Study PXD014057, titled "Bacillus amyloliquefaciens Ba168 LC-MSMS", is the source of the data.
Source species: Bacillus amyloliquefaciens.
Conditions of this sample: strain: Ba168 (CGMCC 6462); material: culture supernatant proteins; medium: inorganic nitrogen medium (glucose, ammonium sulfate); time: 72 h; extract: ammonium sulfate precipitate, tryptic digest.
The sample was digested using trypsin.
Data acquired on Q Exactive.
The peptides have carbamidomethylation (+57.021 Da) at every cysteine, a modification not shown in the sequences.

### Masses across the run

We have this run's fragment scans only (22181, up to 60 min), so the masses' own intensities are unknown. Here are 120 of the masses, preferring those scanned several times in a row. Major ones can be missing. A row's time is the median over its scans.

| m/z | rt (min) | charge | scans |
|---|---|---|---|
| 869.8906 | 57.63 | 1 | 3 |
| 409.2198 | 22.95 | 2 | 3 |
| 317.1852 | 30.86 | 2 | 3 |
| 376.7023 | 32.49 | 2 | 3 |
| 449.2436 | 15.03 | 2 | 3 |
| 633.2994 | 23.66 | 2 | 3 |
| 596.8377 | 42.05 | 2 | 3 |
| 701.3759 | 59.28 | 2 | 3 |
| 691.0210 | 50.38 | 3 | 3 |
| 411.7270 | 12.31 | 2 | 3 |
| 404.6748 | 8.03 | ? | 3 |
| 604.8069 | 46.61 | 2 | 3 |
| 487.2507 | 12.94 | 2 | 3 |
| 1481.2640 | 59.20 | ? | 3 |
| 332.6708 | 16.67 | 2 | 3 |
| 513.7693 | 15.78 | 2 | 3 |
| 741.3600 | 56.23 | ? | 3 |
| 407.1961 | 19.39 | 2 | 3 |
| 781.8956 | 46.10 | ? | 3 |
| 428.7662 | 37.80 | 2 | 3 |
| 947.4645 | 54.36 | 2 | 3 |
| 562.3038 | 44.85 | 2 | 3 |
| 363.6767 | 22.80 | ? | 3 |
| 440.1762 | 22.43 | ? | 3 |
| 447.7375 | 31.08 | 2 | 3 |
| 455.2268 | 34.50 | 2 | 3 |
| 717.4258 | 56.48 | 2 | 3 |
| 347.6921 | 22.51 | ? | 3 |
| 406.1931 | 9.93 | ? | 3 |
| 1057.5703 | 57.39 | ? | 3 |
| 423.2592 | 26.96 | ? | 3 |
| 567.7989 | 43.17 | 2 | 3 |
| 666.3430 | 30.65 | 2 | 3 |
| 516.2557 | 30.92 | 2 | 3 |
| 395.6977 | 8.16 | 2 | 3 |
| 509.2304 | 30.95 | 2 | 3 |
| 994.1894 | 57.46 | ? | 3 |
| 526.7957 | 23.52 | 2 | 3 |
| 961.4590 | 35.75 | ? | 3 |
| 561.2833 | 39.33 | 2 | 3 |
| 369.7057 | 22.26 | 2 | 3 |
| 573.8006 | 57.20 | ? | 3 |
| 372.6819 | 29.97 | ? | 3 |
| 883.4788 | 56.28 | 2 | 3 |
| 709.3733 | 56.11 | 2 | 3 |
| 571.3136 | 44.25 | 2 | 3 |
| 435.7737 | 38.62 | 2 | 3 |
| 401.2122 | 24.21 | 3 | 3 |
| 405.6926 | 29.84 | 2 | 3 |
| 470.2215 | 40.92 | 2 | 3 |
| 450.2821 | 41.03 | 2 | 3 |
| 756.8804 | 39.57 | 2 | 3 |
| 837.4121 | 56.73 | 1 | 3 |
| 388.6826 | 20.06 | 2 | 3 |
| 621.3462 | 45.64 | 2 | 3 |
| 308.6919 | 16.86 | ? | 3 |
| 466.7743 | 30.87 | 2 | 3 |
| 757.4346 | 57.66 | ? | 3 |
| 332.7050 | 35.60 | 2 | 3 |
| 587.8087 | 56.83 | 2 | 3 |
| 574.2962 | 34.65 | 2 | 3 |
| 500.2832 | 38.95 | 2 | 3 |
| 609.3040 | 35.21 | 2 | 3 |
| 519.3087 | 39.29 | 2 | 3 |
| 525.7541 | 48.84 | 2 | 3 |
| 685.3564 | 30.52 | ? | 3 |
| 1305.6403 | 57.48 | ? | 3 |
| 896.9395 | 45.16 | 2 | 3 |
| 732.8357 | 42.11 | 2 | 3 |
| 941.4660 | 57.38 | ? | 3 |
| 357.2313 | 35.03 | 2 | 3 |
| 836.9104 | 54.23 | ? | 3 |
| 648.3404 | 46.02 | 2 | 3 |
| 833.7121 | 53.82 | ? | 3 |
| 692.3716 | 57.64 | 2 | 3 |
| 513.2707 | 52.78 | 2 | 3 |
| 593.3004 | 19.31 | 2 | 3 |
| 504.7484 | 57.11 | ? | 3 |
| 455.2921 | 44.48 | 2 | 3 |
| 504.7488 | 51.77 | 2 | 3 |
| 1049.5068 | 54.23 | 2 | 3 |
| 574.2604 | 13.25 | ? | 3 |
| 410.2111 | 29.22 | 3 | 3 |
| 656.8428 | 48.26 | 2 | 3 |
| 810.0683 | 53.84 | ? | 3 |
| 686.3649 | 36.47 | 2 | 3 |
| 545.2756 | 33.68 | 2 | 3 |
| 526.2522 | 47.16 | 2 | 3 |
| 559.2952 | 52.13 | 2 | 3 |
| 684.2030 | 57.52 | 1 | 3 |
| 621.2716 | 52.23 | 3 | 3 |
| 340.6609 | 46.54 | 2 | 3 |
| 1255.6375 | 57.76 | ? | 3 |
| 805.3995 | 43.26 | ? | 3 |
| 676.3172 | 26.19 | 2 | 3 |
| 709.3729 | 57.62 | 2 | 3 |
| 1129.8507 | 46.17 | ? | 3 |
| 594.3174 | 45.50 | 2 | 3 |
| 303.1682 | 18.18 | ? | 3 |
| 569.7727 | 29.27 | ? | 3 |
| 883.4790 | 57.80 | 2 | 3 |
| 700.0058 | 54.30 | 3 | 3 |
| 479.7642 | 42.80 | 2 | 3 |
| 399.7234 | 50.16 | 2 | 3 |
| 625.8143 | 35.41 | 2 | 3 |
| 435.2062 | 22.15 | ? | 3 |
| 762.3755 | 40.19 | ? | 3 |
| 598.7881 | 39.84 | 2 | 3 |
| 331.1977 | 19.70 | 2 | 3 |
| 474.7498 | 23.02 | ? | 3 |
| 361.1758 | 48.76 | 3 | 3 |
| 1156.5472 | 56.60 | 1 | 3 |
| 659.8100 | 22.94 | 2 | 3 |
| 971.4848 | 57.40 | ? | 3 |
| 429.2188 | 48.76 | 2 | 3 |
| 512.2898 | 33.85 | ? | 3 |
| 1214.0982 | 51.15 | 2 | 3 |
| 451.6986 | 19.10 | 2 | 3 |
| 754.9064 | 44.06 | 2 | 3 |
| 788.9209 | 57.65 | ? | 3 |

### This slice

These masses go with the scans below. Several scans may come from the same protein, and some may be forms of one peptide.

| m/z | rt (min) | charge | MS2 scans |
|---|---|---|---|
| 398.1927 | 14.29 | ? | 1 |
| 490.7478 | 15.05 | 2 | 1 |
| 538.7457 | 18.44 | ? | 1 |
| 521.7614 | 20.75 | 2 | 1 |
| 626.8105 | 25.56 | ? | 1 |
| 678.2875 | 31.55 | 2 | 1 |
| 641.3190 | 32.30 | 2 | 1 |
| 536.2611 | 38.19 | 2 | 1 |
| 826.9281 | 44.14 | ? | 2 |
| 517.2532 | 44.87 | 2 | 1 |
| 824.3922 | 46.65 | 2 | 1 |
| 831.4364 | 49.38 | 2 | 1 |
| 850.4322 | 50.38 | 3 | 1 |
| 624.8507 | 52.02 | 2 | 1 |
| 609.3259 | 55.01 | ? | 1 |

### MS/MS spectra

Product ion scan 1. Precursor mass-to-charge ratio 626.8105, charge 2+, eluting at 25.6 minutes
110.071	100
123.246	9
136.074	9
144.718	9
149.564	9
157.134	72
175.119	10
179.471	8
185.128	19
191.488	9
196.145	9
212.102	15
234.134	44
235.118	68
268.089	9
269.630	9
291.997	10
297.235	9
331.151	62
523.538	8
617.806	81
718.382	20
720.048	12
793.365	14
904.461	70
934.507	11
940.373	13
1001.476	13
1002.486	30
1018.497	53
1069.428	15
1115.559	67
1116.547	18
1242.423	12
Matches:
* HPNWTNTQVR, 99%
Source protein: subtilisin (B9U225)
Assigned peaks: immonium H = 110.071; y1 = 175.119; internal PN = 212.102; b2 = 235.118; b3-H2O = 331.151; parent-H2O++ = 617.806; y6 = 718.382; y7 = 904.461; y8-NH3 = 1001.476; y8 = 1018.497; y9 = 1115.559

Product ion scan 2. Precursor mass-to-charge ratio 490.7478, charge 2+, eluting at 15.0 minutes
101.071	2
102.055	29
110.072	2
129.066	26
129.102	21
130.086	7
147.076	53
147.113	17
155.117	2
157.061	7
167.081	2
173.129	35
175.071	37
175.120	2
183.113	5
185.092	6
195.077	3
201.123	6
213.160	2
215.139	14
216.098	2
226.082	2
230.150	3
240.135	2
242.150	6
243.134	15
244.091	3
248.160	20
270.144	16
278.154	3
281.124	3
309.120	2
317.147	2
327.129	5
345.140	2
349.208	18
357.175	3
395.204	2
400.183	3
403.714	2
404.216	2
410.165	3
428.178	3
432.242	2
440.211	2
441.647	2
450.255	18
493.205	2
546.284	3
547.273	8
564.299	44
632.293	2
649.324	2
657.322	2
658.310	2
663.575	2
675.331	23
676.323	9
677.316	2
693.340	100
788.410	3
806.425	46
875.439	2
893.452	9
Matches:
* SSLENTTTK, 99%
Source protein: subtilisin (B9U225)
Assigned peaks: immonium E = 102.055; y1-H2O = 129.102; y1-NH3 = 130.086; a2 = 147.076; y1 = 147.113; b2-H2O = 157.061; internal SL-CO = 173.129; b2 = 175.071; internal SL-H2O = 183.113; internal SL = 201.123; internal LE-CO = 215.139; internal NT = 216.098; internal EN-H2O = 226.082; y2-H2O = 230.150; internal LE = 243.134; internal EN = 244.091; y2 = 248.160; b3-H2O = 270.144; internal NTT = 317.147; internal ENT-H2O = 327.129; internal ENT = 345.140; y3 = 349.208; internal LEN = 357.175; y7-NH3++ = 395.204; y7++ = 403.714; y4-H2O = 432.242; y4 = 450.255; y5-H2O = 546.284; y5-NH3 = 547.273; y5 = 564.299; b6 = 632.293; y6-H2O = 675.331; y6 = 693.340; y7-H2O = 788.410; y7 = 806.425; y8-H2O = 875.439; y8 = 893.452

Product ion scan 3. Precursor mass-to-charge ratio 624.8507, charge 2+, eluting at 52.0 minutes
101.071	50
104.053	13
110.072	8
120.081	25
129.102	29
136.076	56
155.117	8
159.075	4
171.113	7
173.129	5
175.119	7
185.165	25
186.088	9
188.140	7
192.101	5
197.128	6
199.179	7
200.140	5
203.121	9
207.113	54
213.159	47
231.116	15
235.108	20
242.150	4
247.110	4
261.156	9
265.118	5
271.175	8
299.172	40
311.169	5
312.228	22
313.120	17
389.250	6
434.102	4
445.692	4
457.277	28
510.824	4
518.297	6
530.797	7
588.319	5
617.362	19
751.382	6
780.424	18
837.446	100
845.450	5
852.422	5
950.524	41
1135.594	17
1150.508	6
Matches:
* LGQLGYVETIR, 99%
Source protein: HTH-type transcriptional regulator NsrR (nsrR, A0AAP3YFN0)
Assigned peaks: immonium Q = 101.071; immonium Y = 136.076; b2 = 171.113; y1 = 175.119; internal GQ = 186.088; internal QL = 242.150; a3 = 271.175; b3 = 299.172; y3 = 389.250; y4 = 518.297; y9-H2O++ = 530.797; y5 = 617.362; y6 = 780.424; y7 = 837.446; y8 = 950.524

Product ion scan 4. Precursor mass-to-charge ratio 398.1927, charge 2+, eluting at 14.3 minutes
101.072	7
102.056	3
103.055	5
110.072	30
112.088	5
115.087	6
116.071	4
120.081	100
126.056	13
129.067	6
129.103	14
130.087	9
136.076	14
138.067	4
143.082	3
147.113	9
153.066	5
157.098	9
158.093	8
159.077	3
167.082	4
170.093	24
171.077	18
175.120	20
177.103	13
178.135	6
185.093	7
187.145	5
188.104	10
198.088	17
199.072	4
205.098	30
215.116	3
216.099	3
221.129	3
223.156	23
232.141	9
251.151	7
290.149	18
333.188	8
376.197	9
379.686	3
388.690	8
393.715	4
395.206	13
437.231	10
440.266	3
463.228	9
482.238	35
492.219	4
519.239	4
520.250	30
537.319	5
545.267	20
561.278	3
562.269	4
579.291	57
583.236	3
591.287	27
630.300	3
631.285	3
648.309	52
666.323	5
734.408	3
Matches:
* FGAGSGGSR, 95%
Source protein: 8-amino-7-ketopelargonate synthase (bioF, A0AAP4DJ45)
Assigned peaks: immonium R-NH3 = 112.088; immonium F = 120.081; y1-NH3 = 158.093; y1 = 175.120; a2 = 177.103; b2 = 205.098; y4 = 376.197; y5 = 463.228; y6 = 520.250; y7 = 591.287; y8-H2O = 630.300; y8-NH3 = 631.285; y8 = 648.309
Apparently also in the isolation window: QSPSYGR, 2+, precursor 397.69. Ions: b2 = 216.099; y2 = 232.141; y3 = 395.206; y4 = 482.238; y5 = 579.291; y6 = 666.323

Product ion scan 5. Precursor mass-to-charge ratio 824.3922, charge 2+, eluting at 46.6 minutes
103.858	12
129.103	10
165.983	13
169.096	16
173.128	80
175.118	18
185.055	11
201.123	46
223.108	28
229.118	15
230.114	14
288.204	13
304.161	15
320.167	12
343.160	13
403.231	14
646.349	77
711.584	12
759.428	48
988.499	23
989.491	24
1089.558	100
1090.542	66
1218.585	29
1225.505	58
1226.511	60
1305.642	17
Matches: unidentified

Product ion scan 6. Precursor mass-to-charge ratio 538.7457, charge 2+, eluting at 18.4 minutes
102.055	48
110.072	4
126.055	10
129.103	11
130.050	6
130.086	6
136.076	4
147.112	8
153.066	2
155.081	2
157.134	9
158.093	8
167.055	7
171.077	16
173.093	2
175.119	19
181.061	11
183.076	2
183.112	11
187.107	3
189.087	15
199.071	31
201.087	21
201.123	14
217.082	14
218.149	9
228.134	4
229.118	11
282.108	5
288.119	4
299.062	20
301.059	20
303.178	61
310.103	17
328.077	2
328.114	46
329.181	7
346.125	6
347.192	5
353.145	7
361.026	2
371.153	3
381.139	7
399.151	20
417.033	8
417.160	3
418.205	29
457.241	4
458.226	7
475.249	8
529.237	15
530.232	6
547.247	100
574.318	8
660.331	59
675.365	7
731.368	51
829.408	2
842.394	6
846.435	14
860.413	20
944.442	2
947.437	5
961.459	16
Matches:
* ESEAIEDGAR, 99%
Source protein: DUF2529 domain-containing protein (BKP66_07300, A0AAP7N6Z0)
Assigned peaks: a1 = 102.055; y1-NH3 = 158.093; internal EA-CO = 173.093; y1 = 175.119; internal EA-H2O = 183.076; a2 = 189.087; b2-H2O = 199.071; internal EA = 201.087; b2 = 217.082; internal SEA = 288.119; y3 = 303.178; b3-H2O = 328.114; b3 = 346.125; b4-H2O = 399.151; b4 = 417.160; y4 = 418.205; y5-H2O = 529.237; parent-NH3++ = 530.232; y5 = 547.247; y6 = 660.331; y7 = 731.368; y8-H2O = 842.394; y8 = 860.413; y9 = 947.437

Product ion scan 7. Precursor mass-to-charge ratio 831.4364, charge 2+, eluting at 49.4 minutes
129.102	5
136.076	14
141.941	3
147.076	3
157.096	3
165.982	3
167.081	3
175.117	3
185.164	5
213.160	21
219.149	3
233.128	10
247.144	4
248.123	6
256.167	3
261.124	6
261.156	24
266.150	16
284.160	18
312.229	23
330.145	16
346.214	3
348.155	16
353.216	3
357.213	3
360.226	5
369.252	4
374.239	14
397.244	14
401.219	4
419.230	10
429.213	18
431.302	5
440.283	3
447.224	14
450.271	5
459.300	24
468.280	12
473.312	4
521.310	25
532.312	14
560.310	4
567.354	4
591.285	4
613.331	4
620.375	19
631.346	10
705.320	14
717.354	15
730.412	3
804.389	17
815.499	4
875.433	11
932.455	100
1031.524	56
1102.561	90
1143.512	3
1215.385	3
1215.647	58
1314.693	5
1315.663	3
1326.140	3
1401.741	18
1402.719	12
Matches:
* YPSVIAVGAVNSSNQR, 99%
Source protein: subtilisin (B9U225)
Assigned peaks: internal VG-CO = 129.102; immonium Y = 136.076; internal VG = 157.096; y1 = 175.117; internal VI-CO = 185.164; internal VI = 213.160; a2 = 233.128; b2 = 261.124; internal PSV-H2O = 266.150; internal PSV = 284.160; b3-H2O = 330.145; b3 = 348.155; internal PSVI = 397.244; a4 = 419.230; b4-H2O = 429.213; b4 = 447.224; internal PSVIA = 468.280; a5 = 532.312; b5 = 560.310; internal PSVIAV = 567.354; y5 = 591.285; b6-H2O = 613.331; b6 = 631.346; y6 = 705.320; b7 = 730.412; y7 = 804.389; y8 = 875.433; y9 = 932.455; y10 = 1031.524; y11 = 1102.561; y12 = 1215.647; y14 = 1401.741

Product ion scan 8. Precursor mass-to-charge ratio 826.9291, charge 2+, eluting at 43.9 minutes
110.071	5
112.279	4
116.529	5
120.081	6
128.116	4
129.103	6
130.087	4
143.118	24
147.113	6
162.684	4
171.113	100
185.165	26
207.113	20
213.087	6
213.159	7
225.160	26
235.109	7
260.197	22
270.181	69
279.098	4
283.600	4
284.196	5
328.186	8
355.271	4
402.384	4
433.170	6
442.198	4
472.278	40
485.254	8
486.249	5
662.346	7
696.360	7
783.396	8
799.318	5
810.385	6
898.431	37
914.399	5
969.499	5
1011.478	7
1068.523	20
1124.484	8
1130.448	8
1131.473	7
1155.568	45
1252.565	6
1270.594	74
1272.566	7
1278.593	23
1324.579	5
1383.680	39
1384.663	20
Matches:
* VAVIDSGIDSSHPDLK, 99%
Source protein: subtilisin (B9U225)
Assigned peaks: immonium H = 110.071; y1-H2O = 129.103; y1-NH3 = 130.087; a2 = 143.118; y1 = 147.113; b2 = 171.113; internal VI-CO = 185.165; internal PD = 213.087; internal VI = 213.159; y2 = 260.197; b3 = 270.181; internal AVI = 284.196; internal VID = 328.186; y4 = 472.278; y6 = 696.360; y7 = 783.396; y8 = 898.431; y10 = 1068.523; y11 = 1155.568; y12-H2O = 1252.565; y12 = 1270.594; y13 = 1383.680

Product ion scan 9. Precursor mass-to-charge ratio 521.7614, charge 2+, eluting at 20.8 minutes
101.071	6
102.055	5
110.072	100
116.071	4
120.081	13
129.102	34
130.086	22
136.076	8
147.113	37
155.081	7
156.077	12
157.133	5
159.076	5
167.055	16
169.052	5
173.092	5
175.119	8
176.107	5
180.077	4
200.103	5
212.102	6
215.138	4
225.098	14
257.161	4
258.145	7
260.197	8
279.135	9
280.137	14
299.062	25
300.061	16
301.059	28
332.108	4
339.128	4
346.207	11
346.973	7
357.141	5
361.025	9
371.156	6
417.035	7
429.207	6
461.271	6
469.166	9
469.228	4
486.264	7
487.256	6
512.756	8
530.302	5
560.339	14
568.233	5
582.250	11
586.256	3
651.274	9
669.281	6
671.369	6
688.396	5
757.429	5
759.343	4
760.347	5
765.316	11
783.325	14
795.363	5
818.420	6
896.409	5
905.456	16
Matches:
* HSDELSNIK, 99%
Source protein: HTH-type transcriptional regulator NsrR (nsrR, A0AAP3YFN0)
Assigned peaks: immonium E = 102.055; immonium H = 110.072; y1-H2O = 129.102; y1-NH3 = 130.086; y1 = 147.113; b2 = 225.098; y2 = 260.197; internal SDE = 332.108; y4 = 461.271; b4 = 469.166; parent-H2O++ = 512.756; b5 = 582.250; b6-H2O = 651.274; b6 = 669.281; b7-H2O = 765.316; b7 = 783.325; y7 = 818.420; b8 = 896.409; y8 = 905.456

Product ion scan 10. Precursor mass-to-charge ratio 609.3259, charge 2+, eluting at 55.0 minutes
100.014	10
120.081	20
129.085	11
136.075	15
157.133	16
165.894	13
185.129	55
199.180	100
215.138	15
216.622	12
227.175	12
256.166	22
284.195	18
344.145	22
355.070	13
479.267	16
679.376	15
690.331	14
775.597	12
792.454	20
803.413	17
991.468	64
Matches:
* LIGMLDDLEAK, 90%
Source protein: SE1561 family protein (BKP66_18400, A0A9Q5JMR6)
Assigned peaks: a2 = 199.180; b2 = 227.175; b3 = 284.195; internal LDD = 344.145; y6 = 690.331; y7 = 803.413; y9 = 991.468

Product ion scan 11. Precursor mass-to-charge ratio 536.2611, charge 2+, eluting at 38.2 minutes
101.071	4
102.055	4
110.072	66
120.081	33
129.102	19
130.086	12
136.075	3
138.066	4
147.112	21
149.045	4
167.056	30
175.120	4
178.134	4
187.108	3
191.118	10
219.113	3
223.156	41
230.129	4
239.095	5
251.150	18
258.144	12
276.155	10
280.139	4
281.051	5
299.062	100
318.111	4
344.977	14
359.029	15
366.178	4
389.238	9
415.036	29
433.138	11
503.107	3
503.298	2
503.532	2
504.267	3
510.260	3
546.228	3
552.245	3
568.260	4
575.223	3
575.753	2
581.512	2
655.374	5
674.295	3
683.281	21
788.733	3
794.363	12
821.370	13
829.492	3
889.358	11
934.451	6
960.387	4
Matches:
* HIDMADLEK, 99%
Source protein: 8-amino-7-ketopelargonate synthase (bioF, A0AAP4DJ45)
Assigned peaks: immonium E = 102.055; immonium H = 110.072; y1-H2O = 129.102; y1-NH3 = 130.086; y1 = 147.112; a2 = 223.156; b2 = 251.150; y2-H2O = 258.144; y2 = 276.155; internal DMA = 318.111; b3 = 366.178; y3 = 389.238; internal DMAD = 433.138; y4 = 504.267; b5 = 568.260; b6 = 683.281; y7 = 821.370; y8 = 934.451

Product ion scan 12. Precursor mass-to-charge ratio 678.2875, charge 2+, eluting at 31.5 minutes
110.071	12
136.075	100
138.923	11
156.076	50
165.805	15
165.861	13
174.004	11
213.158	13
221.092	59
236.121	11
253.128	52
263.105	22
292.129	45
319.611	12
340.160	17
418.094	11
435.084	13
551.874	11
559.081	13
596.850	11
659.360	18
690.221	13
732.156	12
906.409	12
Matches:
* YGAYNGTSMASPH, 80%
Source protein: subtilisin (B9U225), if the peptide is right
Assigned peaks: immonium H = 110.071; immonium Y = 136.075; y1 = 156.076; b2 = 221.092; y2 = 253.128; b3 = 292.129; y3 = 340.160

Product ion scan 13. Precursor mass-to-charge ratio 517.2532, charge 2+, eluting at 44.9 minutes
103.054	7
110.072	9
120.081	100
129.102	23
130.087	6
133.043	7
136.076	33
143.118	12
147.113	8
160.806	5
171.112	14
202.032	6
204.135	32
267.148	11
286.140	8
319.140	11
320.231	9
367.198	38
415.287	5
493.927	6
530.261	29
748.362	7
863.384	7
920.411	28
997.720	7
Matches:
* LGDAFYYGK, 99%
Source protein: subtilisin (B9U225)
Assigned peaks: immonium F = 120.081; y1-H2O = 129.102; y1-NH3 = 130.087; immonium Y = 136.076; a2 = 143.118; y1 = 147.113; b2 = 171.112; y2 = 204.135; b3 = 286.140; y3 = 367.198; y4 = 530.261; y6 = 748.362; y8 = 920.411

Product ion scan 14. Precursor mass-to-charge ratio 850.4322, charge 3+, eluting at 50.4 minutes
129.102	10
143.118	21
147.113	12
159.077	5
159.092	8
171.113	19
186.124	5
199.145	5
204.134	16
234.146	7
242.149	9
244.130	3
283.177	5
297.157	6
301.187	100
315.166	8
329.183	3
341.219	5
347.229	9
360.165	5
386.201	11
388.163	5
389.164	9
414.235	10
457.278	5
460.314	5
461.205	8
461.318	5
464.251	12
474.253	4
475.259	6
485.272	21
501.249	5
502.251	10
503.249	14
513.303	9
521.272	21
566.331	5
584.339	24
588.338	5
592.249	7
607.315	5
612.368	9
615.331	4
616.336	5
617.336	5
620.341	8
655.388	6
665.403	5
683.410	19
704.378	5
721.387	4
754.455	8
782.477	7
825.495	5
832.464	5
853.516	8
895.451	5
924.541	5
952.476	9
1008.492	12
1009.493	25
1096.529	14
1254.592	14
Matches:
* AVASGVVVVAAAGNEGTSGGSSTVGYPGK, 99%
Source protein: subtilisin (B9U225)
Assigned peaks: y1-H2O = 129.102; a2 = 143.118; y1 = 147.113; internal AS = 159.077; b2 = 171.113; y2-H2O = 186.124; internal VV = 199.145; y2 = 204.134; b3 = 242.149; internal SGV = 244.130; y3-H2O = 283.177; y3 = 301.187; internal VASG = 315.166; b4 = 329.183; internal VVAA = 341.219; b5 = 386.201; a6 = 457.278; y4 = 464.251; b6 = 485.272; y5 = 521.272; b7-H2O = 566.331; b7 = 584.339; y6 = 620.341; b8-H2O = 665.403; b8 = 683.410; y7 = 721.387; b9 = 782.477; b10 = 853.516; y9 = 895.451; b11 = 924.541; y10 = 952.476; y11 = 1009.493; y12 = 1096.529; y14 = 1254.592

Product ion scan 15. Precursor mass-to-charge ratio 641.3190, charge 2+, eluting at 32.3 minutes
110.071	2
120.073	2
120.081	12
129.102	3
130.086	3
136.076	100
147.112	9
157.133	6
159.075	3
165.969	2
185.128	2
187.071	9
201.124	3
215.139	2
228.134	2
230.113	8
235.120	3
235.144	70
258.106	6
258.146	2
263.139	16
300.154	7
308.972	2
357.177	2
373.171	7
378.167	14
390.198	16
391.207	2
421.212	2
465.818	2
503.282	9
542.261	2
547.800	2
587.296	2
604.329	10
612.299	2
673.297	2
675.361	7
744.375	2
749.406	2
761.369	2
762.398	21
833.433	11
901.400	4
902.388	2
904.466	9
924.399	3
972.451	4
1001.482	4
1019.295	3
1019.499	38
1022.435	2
Matches:
* YVDAASATLNEK, 99%
Source protein: subtilisin (B9U225)
Assigned peaks: y1-H2O = 129.102; y1-NH3 = 130.086; immonium Y = 136.076; y1 = 147.112; internal AS = 159.075; internal DA = 187.071; internal TL = 215.139; internal LN = 228.134; internal AAS = 230.113; a2 = 235.144; internal DAA = 258.106; y2-H2O = 258.146; b2 = 263.139; internal LNE = 357.177; y3-NH3 = 373.171; b3 = 378.167; y3 = 390.198; y4 = 503.282; y5-NH3 = 587.296; y5 = 604.329; y6 = 675.361; y7 = 762.398; y8 = 833.433; y9 = 904.466; y10-H2O = 1001.482; y10 = 1019.499

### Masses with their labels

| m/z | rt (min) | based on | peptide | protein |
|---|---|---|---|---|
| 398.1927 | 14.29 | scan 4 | FGAGSGGSR | bioF |
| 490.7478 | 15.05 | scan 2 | SSLENTTTK | subtilisin (B9U225) |
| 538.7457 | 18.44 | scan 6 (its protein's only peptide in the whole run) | ESEAIEDGAR | DUF2529 domain-containing protein (A0AAP7N6Z0) (rests on one peptide) |
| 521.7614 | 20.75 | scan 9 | HSDELSNIK | nsrR |
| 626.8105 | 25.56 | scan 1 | HPNWTNTQVR | subtilisin (B9U225) |
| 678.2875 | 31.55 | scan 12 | YGAYNGTSMASPH (uncertain) | subtilisin (B9U225), if the peptide is right |
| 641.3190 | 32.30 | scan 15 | YVDAASATLNEK | subtilisin (B9U225) |
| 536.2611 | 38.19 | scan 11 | HIDMADLEK | bioF |
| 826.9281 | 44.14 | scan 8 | VAVIDSGIDSSHPDLK | subtilisin (B9U225) |
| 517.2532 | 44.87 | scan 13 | LGDAFYYGK | subtilisin (B9U225) |
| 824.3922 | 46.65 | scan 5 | no label | - |
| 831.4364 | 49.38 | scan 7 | YPSVIAVGAVNSSNQR | subtilisin (B9U225) |
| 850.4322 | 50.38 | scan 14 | AVASGVVVVAAAGNEGTSGGSSTVGYPGK | subtilisin (B9U225) |
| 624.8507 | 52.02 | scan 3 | LGQLGYVETIR | nsrR |
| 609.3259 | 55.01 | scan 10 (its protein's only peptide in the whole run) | LIGMLDDLEAK | SE1561 family protein (A0A9Q5JMR6) (rests on one peptide) |

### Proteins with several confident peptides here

- Scans 1, 2, 7, 8, 13, 14 and 15: 7 peptides of subtilisin (B9U225). These scans cover residues 73-84, 135-150, 249-293 and 345-372 of its 382 residues. Scan 12 may belong here too.
- Scans 3 and 9: 2 peptides of HTH-type transcriptional regulator NsrR (nsrR, A0AAP3YFN0). These scans cover residues 21-29 and 49-59 of its 144 residues.
- Scans 4 and 11: 2 peptides of 8-amino-7-ketopelargonate synthase (bioF, A0AAP4DJ45). These scans cover residues 47-55 and 130-138 of its 368 residues.